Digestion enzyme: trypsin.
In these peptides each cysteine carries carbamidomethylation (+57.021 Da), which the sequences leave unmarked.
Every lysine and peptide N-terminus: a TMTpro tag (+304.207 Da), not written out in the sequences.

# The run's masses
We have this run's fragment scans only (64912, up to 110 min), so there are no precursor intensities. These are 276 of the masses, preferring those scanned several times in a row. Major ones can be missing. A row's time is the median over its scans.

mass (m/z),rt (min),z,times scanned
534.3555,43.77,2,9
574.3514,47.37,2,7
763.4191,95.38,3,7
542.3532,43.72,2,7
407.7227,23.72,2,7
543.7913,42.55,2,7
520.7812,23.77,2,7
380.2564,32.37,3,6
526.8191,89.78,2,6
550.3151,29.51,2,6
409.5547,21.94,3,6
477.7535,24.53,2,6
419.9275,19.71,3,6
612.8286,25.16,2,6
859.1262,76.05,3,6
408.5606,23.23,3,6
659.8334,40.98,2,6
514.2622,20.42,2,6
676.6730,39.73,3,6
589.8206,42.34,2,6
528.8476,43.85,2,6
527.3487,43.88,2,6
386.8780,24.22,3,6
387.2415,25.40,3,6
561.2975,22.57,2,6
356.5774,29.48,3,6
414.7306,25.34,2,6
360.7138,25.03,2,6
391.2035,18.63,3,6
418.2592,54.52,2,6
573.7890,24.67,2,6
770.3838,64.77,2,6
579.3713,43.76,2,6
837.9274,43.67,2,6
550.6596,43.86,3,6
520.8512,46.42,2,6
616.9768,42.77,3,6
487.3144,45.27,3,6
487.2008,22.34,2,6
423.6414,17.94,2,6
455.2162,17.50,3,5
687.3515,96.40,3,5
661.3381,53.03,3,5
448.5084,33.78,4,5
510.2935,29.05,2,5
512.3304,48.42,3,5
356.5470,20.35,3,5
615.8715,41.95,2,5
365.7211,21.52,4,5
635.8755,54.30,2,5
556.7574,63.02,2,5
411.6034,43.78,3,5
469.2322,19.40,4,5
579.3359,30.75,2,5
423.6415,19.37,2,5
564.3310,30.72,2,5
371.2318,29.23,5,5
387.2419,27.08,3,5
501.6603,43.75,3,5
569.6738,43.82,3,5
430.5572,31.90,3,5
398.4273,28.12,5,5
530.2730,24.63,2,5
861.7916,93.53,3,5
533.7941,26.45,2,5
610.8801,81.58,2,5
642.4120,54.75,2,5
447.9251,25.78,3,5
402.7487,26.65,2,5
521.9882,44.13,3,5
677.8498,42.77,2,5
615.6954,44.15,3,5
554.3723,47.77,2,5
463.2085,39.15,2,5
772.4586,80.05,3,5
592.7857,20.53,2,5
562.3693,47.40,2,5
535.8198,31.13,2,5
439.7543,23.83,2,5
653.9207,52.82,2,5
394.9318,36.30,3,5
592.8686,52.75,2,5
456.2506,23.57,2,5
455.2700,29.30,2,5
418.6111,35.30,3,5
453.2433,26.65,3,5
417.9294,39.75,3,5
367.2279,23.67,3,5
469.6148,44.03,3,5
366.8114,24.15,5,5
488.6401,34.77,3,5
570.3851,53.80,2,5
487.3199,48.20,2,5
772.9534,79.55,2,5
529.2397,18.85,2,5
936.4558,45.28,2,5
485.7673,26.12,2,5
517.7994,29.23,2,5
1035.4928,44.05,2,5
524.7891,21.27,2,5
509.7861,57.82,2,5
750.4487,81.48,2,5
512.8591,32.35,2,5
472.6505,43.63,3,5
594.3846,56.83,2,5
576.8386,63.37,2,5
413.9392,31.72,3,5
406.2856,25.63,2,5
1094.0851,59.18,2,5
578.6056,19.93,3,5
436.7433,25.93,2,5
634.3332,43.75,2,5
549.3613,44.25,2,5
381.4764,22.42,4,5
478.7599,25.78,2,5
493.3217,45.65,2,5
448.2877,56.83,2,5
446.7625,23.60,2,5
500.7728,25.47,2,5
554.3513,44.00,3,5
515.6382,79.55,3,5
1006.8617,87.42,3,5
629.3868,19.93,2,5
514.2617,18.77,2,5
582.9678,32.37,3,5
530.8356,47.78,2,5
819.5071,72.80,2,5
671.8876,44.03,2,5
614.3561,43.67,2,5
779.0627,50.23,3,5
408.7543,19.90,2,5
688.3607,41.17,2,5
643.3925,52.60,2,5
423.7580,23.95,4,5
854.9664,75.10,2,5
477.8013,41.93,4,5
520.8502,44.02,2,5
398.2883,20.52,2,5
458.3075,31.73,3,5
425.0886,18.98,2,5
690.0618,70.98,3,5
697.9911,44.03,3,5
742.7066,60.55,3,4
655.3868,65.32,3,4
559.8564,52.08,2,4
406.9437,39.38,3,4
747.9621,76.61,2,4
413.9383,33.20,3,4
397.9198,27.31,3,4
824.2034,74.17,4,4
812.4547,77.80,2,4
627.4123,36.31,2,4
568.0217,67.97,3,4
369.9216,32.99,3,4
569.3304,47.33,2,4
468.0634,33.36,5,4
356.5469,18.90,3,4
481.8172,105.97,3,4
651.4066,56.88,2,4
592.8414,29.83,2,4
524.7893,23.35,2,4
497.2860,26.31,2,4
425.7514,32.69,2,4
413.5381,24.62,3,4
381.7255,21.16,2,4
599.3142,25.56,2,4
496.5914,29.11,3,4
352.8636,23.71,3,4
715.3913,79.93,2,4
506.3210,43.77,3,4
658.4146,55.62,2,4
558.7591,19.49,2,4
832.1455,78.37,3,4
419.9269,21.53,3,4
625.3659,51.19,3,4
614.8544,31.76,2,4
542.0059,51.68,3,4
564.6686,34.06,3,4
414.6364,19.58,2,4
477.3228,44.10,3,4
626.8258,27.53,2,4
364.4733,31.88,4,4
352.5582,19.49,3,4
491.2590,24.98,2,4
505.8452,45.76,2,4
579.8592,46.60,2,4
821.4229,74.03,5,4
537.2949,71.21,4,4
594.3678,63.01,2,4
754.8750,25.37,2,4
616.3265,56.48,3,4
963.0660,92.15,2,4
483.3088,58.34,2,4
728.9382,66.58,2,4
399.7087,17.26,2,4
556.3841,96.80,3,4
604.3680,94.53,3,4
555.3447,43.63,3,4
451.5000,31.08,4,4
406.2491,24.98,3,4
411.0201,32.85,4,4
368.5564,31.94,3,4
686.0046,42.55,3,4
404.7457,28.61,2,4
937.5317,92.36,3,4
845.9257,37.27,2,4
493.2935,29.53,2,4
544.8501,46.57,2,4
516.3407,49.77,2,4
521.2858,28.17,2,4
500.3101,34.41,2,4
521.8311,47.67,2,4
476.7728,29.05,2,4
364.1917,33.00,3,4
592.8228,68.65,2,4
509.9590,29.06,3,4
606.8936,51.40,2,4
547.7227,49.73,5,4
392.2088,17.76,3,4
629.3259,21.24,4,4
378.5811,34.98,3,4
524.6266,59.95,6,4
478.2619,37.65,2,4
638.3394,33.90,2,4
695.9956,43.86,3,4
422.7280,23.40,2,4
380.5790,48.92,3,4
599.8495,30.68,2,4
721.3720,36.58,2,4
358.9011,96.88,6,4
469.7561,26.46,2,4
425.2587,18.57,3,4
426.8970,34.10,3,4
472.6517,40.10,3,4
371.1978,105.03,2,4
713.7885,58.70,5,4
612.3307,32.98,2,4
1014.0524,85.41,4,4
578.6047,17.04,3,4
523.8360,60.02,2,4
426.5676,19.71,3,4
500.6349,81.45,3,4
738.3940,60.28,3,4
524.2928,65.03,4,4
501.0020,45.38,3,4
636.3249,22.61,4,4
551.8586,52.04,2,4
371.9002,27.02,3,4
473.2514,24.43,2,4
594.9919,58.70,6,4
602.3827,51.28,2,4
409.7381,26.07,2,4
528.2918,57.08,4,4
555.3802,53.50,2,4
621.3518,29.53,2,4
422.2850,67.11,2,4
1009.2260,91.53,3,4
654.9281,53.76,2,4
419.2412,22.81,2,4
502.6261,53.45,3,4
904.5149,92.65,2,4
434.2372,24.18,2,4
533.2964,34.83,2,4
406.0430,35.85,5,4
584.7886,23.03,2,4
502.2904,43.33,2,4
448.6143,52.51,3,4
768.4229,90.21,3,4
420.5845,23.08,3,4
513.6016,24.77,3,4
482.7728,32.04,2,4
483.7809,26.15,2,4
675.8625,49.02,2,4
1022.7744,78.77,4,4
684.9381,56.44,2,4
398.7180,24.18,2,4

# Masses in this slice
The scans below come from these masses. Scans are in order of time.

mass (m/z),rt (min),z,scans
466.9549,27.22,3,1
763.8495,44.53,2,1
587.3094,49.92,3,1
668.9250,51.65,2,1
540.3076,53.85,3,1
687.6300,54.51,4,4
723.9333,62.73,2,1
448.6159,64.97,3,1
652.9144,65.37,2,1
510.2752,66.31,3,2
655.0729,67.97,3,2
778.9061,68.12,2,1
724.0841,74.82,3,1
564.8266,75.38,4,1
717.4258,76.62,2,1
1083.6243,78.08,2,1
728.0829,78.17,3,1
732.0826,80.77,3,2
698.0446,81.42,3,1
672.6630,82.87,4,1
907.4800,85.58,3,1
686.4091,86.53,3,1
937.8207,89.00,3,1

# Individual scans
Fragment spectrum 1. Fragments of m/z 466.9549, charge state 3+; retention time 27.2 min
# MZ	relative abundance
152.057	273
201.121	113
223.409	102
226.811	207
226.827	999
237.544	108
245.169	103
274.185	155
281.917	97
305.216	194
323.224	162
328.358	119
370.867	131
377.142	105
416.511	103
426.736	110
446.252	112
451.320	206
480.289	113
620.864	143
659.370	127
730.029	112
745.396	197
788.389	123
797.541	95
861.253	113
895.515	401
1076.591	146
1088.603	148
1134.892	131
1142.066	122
Call: not identified

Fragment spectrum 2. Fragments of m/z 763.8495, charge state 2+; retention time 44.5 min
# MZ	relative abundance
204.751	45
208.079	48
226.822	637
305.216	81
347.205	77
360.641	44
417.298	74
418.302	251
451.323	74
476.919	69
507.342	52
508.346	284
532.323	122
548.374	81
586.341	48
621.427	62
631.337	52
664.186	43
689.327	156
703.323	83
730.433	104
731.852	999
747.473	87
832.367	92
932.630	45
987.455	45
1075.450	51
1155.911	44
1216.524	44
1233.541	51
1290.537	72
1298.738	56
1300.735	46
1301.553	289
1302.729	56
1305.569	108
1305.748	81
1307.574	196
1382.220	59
Call: M[+15.9949]QDEYYMAR
Conf.: high
Fragment ions: 703.323 is y5 | 832.367 is y6 | 1075.450 is y8 | 987.455 is b5 | 631.337 is b3-CH4SO | 731.852 is p-CH4SO^2 | 305.216 is tag ion

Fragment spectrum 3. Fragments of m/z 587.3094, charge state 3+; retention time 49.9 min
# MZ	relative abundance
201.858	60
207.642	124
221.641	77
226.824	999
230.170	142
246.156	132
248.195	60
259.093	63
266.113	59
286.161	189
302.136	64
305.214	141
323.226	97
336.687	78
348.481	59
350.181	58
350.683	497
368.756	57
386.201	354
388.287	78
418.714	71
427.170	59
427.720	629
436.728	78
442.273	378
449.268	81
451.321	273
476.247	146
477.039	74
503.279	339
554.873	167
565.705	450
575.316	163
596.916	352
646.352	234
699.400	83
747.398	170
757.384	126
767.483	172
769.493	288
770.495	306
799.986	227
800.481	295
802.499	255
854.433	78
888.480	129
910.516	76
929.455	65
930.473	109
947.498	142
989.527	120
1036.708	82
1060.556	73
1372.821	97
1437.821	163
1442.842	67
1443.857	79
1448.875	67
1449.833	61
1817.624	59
Call: HEEATLT[+27.9949]AVTEAR
Conf.: moderate
Fragment ions: 246.156 is y2 | 476.247 is y4 | 575.316 is y5 | 646.352 is y6 | 888.480 is y8 | 989.527 is y9 | 1060.556 is y10 | 442.273 is b1 | 221.641 is b1^2 | 286.161 is b2^2 | 350.683 is b3^2 | 386.201 is b4^2 | 436.728 is b5^2 | 757.384 is y7-H2O | 854.433 is b5-H2O | 427.720 is b5-H2O^2 | 302.136 is int EAT | 305.214 is tag ion

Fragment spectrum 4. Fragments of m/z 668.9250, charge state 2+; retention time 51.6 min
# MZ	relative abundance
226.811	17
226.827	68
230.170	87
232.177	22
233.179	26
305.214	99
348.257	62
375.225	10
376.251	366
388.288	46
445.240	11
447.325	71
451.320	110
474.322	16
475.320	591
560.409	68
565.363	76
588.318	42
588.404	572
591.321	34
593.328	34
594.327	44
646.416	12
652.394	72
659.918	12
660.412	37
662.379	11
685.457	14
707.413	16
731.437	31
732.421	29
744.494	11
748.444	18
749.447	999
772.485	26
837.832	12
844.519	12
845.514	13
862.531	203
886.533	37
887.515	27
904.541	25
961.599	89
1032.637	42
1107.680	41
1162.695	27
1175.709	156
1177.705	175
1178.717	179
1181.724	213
Call: AVLPSNK
Conf.: very high
Fragment ions: 451.320 is y1 | 565.363 is y2 | 652.394 is y3 | 749.447 is y4 | 375.225 is y4^2 | 862.531 is y5 | 961.599 is y6 | 376.251 is b1 | 475.320 is b2 | 588.404 is b3 | 685.457 is b4 | 772.485 is b5 | 886.533 is b6 | 731.437 is y4-H2O | 732.421 is y4-NH3 | 844.519 is y5-H2O | 348.257 is a1 | 447.325 is a2 | 560.409 is a3 | 744.494 is a5 | 659.918 is p-H2O^2 | 660.412 is p-NH3^2 | 305.214 is tag ion

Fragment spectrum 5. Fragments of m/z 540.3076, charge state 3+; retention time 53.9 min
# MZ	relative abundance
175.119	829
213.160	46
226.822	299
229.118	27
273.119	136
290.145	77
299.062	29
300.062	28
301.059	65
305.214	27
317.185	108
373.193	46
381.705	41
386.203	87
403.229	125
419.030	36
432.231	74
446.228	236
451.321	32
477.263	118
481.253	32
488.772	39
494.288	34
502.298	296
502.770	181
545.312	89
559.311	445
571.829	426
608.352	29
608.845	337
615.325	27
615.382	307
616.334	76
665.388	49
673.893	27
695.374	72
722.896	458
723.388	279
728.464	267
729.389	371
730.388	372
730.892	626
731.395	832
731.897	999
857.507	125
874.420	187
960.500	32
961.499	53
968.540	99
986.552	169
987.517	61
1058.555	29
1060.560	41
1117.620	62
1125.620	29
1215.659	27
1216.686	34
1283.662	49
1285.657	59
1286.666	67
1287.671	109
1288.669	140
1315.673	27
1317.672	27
Call: GDREEIIVIDR
Conf.: very high
Fragment ions: 175.119 is y1 | 290.145 is y2 | 403.229 is y3 | 502.298 is y4 | 615.382 is y5 | 728.464 is y6 | 857.507 is y7 | 986.552 is y8 | 571.829 is y9^2 | 477.263 is b2 | 317.185 is b3^2 | 381.705 is b4^2 | 446.228 is b5^2 | 502.770 is b6^2 | 1117.620 is b7 | 559.311 is b7^2 | 1216.686 is b8 | 608.845 is b8^2 | 665.388 is b9^2 | 722.896 is b10^2 | 273.119 is y2-NH3 | 386.203 is y3-NH3 | 968.540 is y8-H2O | 1125.620 is y9-NH3 | 616.334 is b3-NH3 | 373.193 is b4-NH3^2 | 874.420 is b5-NH3 | 213.160 is int IV | 229.118 is int ID | 305.214 is tag ion

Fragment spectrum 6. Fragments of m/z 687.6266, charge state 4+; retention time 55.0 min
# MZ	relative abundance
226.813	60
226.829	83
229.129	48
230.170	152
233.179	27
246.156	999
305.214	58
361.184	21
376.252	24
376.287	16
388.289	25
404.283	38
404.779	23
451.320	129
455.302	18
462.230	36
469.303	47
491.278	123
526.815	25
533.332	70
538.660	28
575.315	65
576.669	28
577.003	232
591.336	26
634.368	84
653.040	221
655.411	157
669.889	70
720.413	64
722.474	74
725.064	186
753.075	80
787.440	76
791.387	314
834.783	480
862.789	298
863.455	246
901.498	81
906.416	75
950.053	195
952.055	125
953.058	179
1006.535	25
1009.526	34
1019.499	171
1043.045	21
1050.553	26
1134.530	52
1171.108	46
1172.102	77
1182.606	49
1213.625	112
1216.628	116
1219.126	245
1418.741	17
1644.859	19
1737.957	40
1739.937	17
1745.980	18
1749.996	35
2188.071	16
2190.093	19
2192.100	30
Call: ADEKEKDIDSEITDAR
Conf.: very high
Fragment ions: 246.156 is y2 | 361.184 is y3 | 462.230 is y4 | 575.315 is y5 | 791.387 is y7 | 906.416 is y8 | 1019.499 is y9 | 1134.530 is y10 | 753.075 is y14^3 | 376.252 is b1 | 491.278 is b2 | 526.815 is b4^2 | 591.336 is b5^2 | 538.660 is b6^3 | 577.003 is b7^3 | 653.040 is b9^3 | 725.064 is b11^3 | 834.783 is b14^3 | 229.129 is y2-NH3 | 305.214 is tag ion

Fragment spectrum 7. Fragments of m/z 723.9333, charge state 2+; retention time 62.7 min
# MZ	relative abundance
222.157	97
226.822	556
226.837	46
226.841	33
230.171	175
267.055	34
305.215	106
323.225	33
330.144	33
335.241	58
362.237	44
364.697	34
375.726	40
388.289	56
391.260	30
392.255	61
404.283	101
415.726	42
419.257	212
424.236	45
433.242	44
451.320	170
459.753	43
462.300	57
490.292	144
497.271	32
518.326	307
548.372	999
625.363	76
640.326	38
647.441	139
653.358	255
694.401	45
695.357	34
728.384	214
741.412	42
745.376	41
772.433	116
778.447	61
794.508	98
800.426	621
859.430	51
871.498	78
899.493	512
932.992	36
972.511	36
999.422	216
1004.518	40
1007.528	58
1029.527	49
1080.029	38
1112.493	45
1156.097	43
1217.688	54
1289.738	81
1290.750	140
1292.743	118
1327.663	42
Call: NAYFVPK
Conf.: very high
Fragment ions: 451.320 is y1 | 548.372 is y2 | 647.441 is y3 | 794.508 is y4 | 419.257 is b1 | 490.292 is b2 | 653.358 is b3 | 800.426 is b4 | 899.493 is b5 | 391.260 is a1 | 462.300 is a2 | 625.363 is a3 | 772.433 is a4 | 871.498 is a5 | 305.215 is tag ion

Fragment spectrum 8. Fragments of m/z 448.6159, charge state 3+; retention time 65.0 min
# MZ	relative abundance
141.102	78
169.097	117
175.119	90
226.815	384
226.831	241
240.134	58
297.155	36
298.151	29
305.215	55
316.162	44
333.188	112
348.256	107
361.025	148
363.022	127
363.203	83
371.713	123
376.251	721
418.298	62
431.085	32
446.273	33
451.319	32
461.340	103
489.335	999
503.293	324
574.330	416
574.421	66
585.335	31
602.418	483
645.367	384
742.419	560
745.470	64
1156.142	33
Call: AIIPAAGLGTR
Conf.: very high
Fragment ions: 175.119 is y1 | 333.188 is y3 | 446.273 is y4 | 503.293 is y5 | 574.330 is y6 | 645.367 is y7 | 742.419 is y8 | 371.713 is y8^2 | 376.251 is b1 | 489.335 is b2 | 602.418 is b3 | 316.162 is y3-NH3 | 363.203 is y8-NH3^2 | 348.256 is a1 | 461.340 is a2 | 574.421 is a3 | 141.102 is int PA-CO | 169.097 is int PA | 240.134 is int PAA | 297.155 is int PAAG | 305.215 is tag ion

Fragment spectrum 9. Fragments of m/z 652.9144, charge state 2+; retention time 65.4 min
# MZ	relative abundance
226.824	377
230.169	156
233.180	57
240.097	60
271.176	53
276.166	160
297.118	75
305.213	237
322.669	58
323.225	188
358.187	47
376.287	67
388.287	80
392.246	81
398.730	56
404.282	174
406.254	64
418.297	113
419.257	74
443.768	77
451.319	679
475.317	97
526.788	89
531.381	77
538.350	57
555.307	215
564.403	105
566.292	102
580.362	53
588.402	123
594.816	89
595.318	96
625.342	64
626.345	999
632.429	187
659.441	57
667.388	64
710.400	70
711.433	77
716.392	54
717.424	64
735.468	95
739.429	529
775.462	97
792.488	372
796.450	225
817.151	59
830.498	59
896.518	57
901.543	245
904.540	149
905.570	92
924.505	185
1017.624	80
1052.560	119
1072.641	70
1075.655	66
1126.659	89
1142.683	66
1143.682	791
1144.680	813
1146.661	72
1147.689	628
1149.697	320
Call: VAIASTGIIR
Conf.: high
Fragment ions: 717.424 is y7 | 901.543 is y9 | 404.282 is b1 | 475.317 is b2 | 588.402 is b3 | 659.441 is b4 | 904.540 is b7 | 1017.624 is b8 | 271.176 is y2-NH3 | 376.287 is a1 | 305.213 is tag ion

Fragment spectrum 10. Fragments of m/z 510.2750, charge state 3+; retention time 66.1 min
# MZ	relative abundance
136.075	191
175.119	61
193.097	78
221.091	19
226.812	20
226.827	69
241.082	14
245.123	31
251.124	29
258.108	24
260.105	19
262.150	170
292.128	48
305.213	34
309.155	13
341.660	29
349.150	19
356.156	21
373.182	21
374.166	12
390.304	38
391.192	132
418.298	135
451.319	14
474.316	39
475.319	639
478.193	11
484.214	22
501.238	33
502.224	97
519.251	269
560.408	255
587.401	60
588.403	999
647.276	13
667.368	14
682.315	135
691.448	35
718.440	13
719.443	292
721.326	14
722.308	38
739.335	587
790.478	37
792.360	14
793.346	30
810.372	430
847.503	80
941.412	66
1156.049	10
Call: LGLMAGYQESR
Conf.: very high
Fragment ions: 175.119 is y1 | 262.150 is y2 | 391.192 is y3 | 519.251 is y4 | 682.315 is y5 | 341.660 is y5^2 | 739.335 is y6 | 810.372 is y7 | 941.412 is y8 | 418.298 is b1 | 475.319 is b2 | 588.403 is b3 | 719.443 is b4 | 790.478 is b5 | 847.503 is b6 | 245.123 is y2-NH3 | 373.182 is y3-H2O | 374.166 is y3-NH3 | 501.238 is y4-H2O | 502.224 is y4-NH3 | 251.124 is y4-H2O^2 | 721.326 is y6-H2O | 722.308 is y6-NH3 | 792.360 is y7-H2O | 793.346 is y7-NH3 | 390.304 is a1 | 560.408 is a3 | 691.448 is a4 | 193.097 is int GY-CO | 221.091 is int GY | 258.108 is int QE | 260.105 is int MAG | 292.128 is int YQ | 349.150 is int GYQ | 478.193 is int GYQE | 136.075 is Imm-Y | 305.213 is tag ion

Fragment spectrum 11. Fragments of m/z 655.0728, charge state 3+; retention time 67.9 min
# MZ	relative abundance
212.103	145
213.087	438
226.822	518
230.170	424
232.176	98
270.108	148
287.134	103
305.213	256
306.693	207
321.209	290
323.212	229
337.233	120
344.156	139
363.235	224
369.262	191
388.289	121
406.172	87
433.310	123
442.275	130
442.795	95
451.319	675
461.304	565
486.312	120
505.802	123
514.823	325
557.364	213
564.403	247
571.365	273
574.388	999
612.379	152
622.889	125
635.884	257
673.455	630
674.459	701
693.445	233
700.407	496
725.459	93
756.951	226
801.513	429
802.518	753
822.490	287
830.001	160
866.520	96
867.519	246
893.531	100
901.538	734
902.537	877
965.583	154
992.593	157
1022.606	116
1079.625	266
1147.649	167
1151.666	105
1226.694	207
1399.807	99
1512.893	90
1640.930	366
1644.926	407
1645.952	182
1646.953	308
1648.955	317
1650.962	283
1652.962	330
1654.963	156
Call: KFSGIEELK
Conf.: very high
Fragment ions: 451.319 is y1 | 564.403 is y2 | 693.445 is y3 | 822.490 is y4 | 992.593 is y6 | 1079.625 is y7 | 1226.694 is y8 | 369.262 is b1^2 | 442.795 is b2^2 | 486.312 is b3^2 | 514.823 is b4^2 | 571.365 is b5^2 | 635.884 is b6^2 | 1399.807 is b7 | 700.407 is b7^2 | 1512.893 is b8 | 756.951 is b8^2 | 433.310 is y1-H2O | 305.213 is tag ion

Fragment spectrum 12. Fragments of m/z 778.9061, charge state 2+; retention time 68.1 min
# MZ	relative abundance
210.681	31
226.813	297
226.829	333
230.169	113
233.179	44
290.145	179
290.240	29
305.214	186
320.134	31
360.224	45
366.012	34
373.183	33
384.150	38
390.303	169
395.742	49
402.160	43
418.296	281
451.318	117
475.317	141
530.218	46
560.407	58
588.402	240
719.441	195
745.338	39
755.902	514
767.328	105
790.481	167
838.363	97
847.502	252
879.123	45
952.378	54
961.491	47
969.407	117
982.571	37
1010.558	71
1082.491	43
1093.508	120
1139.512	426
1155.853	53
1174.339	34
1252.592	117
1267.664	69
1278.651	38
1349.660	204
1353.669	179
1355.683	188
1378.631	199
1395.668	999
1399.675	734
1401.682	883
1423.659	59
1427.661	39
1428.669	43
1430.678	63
Relative to scan 10, this peptide measures about 27.99 Da heavier. The peaks in common include that scan's b1, b2, b3, b4, b5 and b6. Shifted by that mass: that scan's y2 to 290.145, y6 to 767.328, y7 to 838.363, y8 to 969.407.
Call: LGLMAGYQES[+27.9949]R
Conf.: high
Fragment ions: 290.145 is y2 | 767.328 is y6 | 838.363 is y7 | 969.407 is y8 | 1082.491 is y9 | 1139.512 is y10 | 418.296 is b1 | 475.317 is b2 | 588.402 is b3 | 719.441 is b4 | 790.481 is b5 | 847.502 is b6 | 1010.558 is b7 | 1267.664 is b9 | 402.160 is y3-NH3 | 530.218 is y4-NH3 | 952.378 is y8-NH3 | 390.303 is a1 | 560.407 is a3 | 982.571 is a7 | 305.214 is tag ion

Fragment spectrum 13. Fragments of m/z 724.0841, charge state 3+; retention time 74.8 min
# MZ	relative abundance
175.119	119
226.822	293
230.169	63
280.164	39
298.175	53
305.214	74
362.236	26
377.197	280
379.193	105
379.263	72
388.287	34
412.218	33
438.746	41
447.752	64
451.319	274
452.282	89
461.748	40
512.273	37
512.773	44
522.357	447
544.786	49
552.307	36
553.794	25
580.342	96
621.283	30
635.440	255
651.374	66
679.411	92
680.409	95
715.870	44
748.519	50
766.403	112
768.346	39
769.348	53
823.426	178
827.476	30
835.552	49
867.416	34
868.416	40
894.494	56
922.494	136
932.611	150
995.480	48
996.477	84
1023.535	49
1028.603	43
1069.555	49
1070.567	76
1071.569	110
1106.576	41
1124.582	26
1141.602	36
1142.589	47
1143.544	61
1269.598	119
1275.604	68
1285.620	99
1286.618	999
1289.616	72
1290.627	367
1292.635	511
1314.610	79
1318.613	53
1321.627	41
Call: GW[+3.9949]VDGVTTNPSLIAK
Conf.: high
Fragment ions: 451.319 is y1 | 522.357 is y2 | 635.440 is y3 | 748.519 is y4 | 835.552 is y5 | 932.611 is y6 | 362.236 is b1 | 552.307 is b2 | 651.374 is b3 | 766.403 is b4 | 823.426 is b5 | 922.494 is b6 | 1023.535 is b7 | 1124.582 is b8 | 1106.576 is b8-H2O | 894.494 is a6 | 280.164 is int PSL-H2O | 298.175 is int PSL | 412.218 is int NPSL | 305.214 is tag ion

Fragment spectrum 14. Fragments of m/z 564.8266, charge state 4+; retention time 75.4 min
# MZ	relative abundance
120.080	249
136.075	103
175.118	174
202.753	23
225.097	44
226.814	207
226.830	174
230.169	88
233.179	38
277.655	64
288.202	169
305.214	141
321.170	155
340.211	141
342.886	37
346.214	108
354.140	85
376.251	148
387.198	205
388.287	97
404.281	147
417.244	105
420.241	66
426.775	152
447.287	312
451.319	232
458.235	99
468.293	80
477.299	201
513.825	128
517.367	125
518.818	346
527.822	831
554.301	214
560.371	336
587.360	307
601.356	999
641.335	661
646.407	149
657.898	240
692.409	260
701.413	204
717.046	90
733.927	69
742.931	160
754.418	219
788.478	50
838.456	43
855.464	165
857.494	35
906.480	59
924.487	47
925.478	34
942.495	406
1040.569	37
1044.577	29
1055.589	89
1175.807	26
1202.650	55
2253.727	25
Call: DKTTFISTISHELR
Conf.: very high
Fragment ions: 175.118 is y1 | 288.202 is y2 | 417.244 is y3 | 554.301 is y4 | 277.655 is y4^2 | 641.335 is y5 | 321.170 is y5^2 | 754.418 is y6 | 855.464 is y7 | 942.495 is y8 | 1055.589 is y9 | 1202.650 is y10 | 420.241 is b1 | 426.775 is b2^2 | 477.299 is b3^2 | 527.822 is b4^2 | 601.356 is b5^2 | 657.898 is b6^2 | 701.413 is b7^2 | 924.487 is y8-H2O | 925.478 is y8-NH3 | 468.293 is b3-H2O^2 | 518.818 is b4-H2O^2 | 692.409 is b7-H2O^2 | 742.931 is b8-H2O^2 | 225.097 is int SH | 354.140 is int SHE | 120.080 is Imm-F | 305.214 is tag ion

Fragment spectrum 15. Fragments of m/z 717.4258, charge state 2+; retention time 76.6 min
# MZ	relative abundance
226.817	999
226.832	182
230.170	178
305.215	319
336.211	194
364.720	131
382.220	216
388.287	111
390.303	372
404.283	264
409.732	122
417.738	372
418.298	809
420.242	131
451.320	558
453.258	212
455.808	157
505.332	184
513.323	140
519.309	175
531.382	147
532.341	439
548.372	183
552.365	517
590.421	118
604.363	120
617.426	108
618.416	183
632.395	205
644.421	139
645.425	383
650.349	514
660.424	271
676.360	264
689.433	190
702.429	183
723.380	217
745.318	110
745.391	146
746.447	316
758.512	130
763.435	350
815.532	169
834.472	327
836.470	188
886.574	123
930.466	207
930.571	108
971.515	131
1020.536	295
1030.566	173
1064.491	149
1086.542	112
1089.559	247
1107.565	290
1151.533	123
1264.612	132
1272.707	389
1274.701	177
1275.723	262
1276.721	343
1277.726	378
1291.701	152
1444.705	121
Call: VQILGAPFER
Conf.: moderate
Fragment ions: 1030.566 is y9 | 404.283 is b1 | 532.341 is b2 | 645.425 is b3 | 758.512 is b4 | 815.532 is b5 | 886.574 is b6 | 617.426 is a3 | 305.215 is tag ion

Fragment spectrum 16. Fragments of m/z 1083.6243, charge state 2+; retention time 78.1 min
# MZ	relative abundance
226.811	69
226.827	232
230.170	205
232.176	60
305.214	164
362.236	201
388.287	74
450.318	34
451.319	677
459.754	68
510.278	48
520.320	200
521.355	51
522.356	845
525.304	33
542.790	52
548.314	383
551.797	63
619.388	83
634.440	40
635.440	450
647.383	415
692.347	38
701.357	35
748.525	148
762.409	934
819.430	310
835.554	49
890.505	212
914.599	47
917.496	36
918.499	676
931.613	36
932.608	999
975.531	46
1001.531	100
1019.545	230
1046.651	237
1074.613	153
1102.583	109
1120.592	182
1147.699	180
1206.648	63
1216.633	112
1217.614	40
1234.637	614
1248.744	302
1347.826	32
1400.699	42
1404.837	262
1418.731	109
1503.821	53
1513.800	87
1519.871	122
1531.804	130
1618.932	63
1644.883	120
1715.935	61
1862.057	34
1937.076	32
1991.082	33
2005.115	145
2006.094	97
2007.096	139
Against scan 13, the neutral mass is about 4.00 Da lighter. Recurring here: that scan's b1, y1, y2, y3, y4, y5 and y6. Moved by the same mass: scan 13's b2 to 548.314, b3 to 647.383, b4 to 762.409, b5 to 819.430, b6 to 918.499.
Call: GWVDGVTTNPSLIAK
Conf.: very high
Fragment ions: 451.319 is y1 | 522.356 is y2 | 635.440 is y3 | 748.525 is y4 | 835.554 is y5 | 932.608 is y6 | 1046.651 is y7 | 1147.699 is y8 | 1248.744 is y9 | 1347.826 is y10 | 1404.837 is y11 | 1519.871 is y12 | 1618.932 is y13 | 362.236 is b1 | 548.314 is b2 | 647.383 is b3 | 762.409 is b4 | 819.430 is b5 | 918.499 is b6 | 1019.545 is b7 | 1120.592 is b8 | 1234.637 is b9 | 1418.731 is b11 | 1531.804 is b12 | 1644.883 is b13 | 1715.935 is b14 | 914.599 is y6-H2O | 1001.531 is b7-H2O | 1102.583 is b8-H2O | 1216.633 is b9-H2O | 1217.614 is b9-NH3 | 1400.699 is b11-H2O | 1513.800 is b12-H2O | 520.320 is a2 | 619.388 is a3 | 890.505 is a6 | 1206.648 is a9 | 1074.613 is p-H2O^2 | 305.214 is tag ion

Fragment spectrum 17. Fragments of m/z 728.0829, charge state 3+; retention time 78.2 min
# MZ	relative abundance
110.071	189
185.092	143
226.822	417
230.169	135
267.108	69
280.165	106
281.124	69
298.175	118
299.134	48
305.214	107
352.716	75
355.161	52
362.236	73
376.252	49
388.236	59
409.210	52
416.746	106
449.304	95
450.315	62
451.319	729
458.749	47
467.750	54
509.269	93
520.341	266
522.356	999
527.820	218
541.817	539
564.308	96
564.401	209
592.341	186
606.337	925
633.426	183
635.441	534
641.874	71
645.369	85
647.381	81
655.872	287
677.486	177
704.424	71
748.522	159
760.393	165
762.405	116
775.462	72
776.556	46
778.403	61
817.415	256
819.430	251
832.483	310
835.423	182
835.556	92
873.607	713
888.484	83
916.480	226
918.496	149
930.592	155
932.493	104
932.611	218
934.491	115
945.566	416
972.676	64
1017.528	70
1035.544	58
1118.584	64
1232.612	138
Against scan 16, this peptide measures about 15.99 Da heavier. Recurring here: that scan's b1, y1, y2, y3, y4, y5 and y6. Shifted by that mass: scan 16's b2 to 564.308, b4 to 778.403, b5 to 835.423, b6 to 934.491, b7 to 1035.544.
Call: GW[+15.9949]VDGVTTNPSLIAK
Conf.: moderate
Fragment ions: 451.319 is y1 | 522.356 is y2 | 635.441 is y3 | 748.522 is y4 | 835.556 is y5 | 932.611 is y6 | 362.236 is b1 | 564.308 is b2 | 778.403 is b4 | 835.423 is b5 | 934.491 is b6 | 1035.544 is b7 | 645.369 is b3-H2O | 760.393 is b4-H2O | 817.415 is b5-H2O | 916.480 is b6-H2O | 1017.528 is b7-H2O | 1118.584 is b8-H2O | 1232.612 is b9-H2O | 280.165 is int PSL-H2O | 281.124 is int NPS-H2O | 298.175 is int PSL | 299.134 is int NPS | 305.214 is tag ion

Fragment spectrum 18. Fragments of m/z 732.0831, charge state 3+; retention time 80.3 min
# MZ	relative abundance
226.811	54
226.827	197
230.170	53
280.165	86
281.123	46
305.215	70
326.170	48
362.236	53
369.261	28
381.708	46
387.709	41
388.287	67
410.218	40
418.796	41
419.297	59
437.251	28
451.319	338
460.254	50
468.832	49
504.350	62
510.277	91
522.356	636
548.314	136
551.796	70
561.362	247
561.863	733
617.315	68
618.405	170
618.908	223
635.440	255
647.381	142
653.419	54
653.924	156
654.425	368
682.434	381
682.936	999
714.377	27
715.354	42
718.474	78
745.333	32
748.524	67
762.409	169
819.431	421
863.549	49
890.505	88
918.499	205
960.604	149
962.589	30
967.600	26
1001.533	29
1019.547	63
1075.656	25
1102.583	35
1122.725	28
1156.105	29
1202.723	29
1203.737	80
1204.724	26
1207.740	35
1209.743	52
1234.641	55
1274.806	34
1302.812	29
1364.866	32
Relative to scan 16, the neutral mass is about 27.99 Da heavier. Shared peaks include that scan's b5, b6, b7, b9, y1, y2, y3 and y4. Moved by the same mass: that scan's y5 to 863.549, y6 to 960.604.
Call: GWVDGVTTNPS[+27.9949]LIAK
Conf.: high
Fragment ions: 451.319 is y1 | 522.356 is y2 | 635.440 is y3 | 748.524 is y4 | 863.549 is y5 | 960.604 is y6 | 362.236 is b1 | 548.314 is b2 | 647.381 is b3 | 762.409 is b4 | 819.431 is b5 | 918.499 is b6 | 1019.547 is b7 | 1234.641 is b9 | 1001.533 is b7-H2O | 1102.583 is b8-H2O | 890.505 is a6 | 326.170 is int PS[+27.9949]L | 305.215 is tag ion

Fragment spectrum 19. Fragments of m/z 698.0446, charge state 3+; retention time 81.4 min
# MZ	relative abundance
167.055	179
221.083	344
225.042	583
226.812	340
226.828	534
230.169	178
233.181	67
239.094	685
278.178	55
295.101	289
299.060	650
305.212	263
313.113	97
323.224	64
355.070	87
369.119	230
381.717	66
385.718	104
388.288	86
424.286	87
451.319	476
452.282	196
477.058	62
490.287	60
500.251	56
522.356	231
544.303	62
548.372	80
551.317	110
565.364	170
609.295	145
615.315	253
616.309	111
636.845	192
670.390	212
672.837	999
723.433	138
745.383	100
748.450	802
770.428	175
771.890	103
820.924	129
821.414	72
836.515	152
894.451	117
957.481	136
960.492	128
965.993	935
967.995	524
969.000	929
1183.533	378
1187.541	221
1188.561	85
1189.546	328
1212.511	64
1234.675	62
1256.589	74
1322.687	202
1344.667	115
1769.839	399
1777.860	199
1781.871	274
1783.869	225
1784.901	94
Call: none found

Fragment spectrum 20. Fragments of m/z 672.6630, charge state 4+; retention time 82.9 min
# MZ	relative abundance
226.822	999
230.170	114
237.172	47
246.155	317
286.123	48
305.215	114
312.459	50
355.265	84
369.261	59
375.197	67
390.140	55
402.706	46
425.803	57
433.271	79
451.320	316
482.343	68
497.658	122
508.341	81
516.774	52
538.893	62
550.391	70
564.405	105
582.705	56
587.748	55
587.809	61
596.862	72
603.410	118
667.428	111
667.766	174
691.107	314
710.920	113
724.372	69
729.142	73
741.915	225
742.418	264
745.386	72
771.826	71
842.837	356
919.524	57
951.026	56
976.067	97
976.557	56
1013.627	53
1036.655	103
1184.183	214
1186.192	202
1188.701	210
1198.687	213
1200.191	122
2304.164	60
Call: KLLLEERPSVILAIEEAR
Conf.: very high
Fragment ions: 246.155 is y2 | 375.197 is y3 | 741.915 is y13^2 | 919.524 is y16^2 | 976.067 is y17^2 | 369.261 is b1^2 | 425.803 is b2^2 | 482.343 is b3^2 | 538.893 is b4^2 | 603.410 is b5^2 | 497.658 is b7^3 | 667.428 is b12^3 | 691.107 is b13^3 | 771.826 is b15^3 | 305.215 is tag ion | 667.766 is b12^3 M+1 | 742.418 is y13^2 M+1

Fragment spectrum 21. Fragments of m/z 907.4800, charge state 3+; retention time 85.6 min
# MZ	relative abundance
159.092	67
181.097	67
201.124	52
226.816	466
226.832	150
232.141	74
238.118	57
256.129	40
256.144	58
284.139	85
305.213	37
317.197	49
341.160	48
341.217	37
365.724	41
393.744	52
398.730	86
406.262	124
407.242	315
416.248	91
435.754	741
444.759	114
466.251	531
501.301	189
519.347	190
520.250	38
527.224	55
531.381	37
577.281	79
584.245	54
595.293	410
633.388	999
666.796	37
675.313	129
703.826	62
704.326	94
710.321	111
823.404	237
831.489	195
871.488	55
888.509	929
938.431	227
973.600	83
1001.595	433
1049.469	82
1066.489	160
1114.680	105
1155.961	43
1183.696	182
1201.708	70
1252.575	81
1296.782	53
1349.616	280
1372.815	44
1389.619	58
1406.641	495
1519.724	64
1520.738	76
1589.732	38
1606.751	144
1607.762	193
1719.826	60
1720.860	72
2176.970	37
Call: TINPTGIISIGPWQDLDEPHGR
Conf.: very high
Fragment ions: 232.141 is y2 | 466.251 is y4 | 595.293 is y5 | 710.321 is y6 | 823.404 is y7 | 938.431 is y8 | 1066.489 is y9 | 1252.575 is y10 | 1349.616 is y11 | 675.313 is y11^2 | 1406.641 is y12 | 703.826 is y12^2 | 1519.724 is y13 | 1606.751 is y14 | 1719.826 is y15 | 406.262 is b1 | 519.347 is b2 | 633.388 is b3 | 831.489 is b5 | 888.509 is b6 | 1001.595 is b7 | 1114.680 is b8 | 1201.708 is b9 | 577.281 is y5-H2O | 1049.469 is y9-NH3 | 666.796 is y11-NH3^2 | 1389.619 is y12-NH3 | 1589.732 is y14-NH3 | 871.488 is b6-NH3 | 1183.696 is b9-H2O | 1296.782 is b10-H2O | 973.600 is a7 | 201.124 is int IS | 238.118 is int PTG-H2O | 256.129 is int PTG | 256.144 is int PW-CO | 284.139 is int PW | 341.160 is int GPW | 527.224 is int PWQD | 159.092 is Imm-W | 305.213 is tag ion | 704.326 is y12^2 M+1 | 1520.738 is y13 M+1 | 1607.762 is y14 M+1

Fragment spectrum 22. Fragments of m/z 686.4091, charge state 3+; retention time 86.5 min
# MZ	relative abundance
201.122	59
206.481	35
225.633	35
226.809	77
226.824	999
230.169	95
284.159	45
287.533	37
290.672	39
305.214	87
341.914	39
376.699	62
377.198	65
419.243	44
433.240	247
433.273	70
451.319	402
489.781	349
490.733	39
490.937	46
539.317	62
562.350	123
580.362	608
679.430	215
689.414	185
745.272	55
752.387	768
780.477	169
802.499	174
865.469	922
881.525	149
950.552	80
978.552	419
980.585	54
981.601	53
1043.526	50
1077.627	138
Call: AGFGDLIVVTTVEK
Conf.: very high
Fragment ions: 451.319 is y1 | 580.362 is y2 | 679.430 is y3 | 780.477 is y4 | 881.525 is y5 | 980.585 is y6 | 433.273 is b2 | 752.387 is b5 | 865.469 is b6 | 978.552 is b7 | 1077.627 is b8 | 562.350 is y2-H2O | 201.122 is int VT | 305.214 is tag ion

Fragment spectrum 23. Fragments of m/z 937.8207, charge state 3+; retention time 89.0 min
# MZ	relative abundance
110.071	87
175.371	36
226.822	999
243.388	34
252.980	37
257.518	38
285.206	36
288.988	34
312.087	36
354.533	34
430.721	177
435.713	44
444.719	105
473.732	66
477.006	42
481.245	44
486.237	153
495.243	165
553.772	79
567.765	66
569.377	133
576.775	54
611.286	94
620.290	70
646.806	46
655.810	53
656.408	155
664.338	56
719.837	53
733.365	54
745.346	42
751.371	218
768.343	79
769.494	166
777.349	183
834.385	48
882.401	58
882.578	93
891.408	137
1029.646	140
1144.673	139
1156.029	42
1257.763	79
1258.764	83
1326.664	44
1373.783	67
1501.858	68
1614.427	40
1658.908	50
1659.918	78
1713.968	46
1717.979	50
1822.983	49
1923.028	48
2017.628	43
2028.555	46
Call: MNNSHTYSAQDLDFLLSPLAIR as its M+1 isotope
Conf.: very high
Fragment ions: 569.377 is y5 | 656.408 is y6 | 769.494 is y7 | 882.578 is y8 | 1029.646 is y9 | 1144.673 is y10 | 1257.763 is y11 | 1658.908 is y15 | 1923.028 is y17 | 664.338 is b3 | 751.371 is b4 | 444.719 is b5^2 | 495.243 is b6^2 | 576.775 is b7^2 | 620.290 is b8^2 | 655.810 is b9^2 | 719.837 is b10^2 | 777.349 is b11^2 | 891.408 is b13^2 | 733.365 is b4-H2O | 435.713 is b5-H2O^2 | 486.237 is b6-H2O^2 | 567.765 is b7-H2O^2 | 611.286 is b8-H2O^2 | 646.806 is b9-H2O^2 | 768.343 is b11-H2O^2 | 882.401 is b13-H2O^2 | 110.071 is Imm-H | 1258.764 is y11 M+1 | 1659.918 is y15 M+1

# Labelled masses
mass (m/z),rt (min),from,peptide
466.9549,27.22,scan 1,not assigned
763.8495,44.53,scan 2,M[+15.9949]QDEYYMAR
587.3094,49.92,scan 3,HEEATLT[+27.9949]AVTEAR (uncertain)
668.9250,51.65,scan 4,AVLPSNK
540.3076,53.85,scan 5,GDREEIIVIDR
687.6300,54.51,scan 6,ADEKEKDIDSEITDAR
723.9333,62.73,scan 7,NAYFVPK
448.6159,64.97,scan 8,AIIPAAGLGTR
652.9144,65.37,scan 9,VAIASTGIIR
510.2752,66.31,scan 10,LGLMAGYQESR
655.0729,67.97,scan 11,KFSGIEELK
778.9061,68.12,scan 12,LGLMAGYQES[+27.9949]R
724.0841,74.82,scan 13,GW[+3.9949]VDGVTTNPSLIAK
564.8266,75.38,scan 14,DKTTFISTISHELR
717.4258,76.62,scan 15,VQILGAPFER (uncertain)
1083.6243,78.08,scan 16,GWVDGVTTNPSLIAK
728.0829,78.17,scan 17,GW[+15.9949]VDGVTTNPSLIAK (uncertain)
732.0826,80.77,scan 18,GWVDGVTTNPS[+27.9949]LIAK
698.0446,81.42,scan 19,not assigned
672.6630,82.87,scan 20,KLLLEERPSVILAIEEAR
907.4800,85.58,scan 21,TINPTGIISIGPWQDLDEPHGR
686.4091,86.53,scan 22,AGFGDLIVVTTVEK
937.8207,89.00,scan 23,MNNSHTYSAQDLDFLLSPLAIR as its M+1 isotope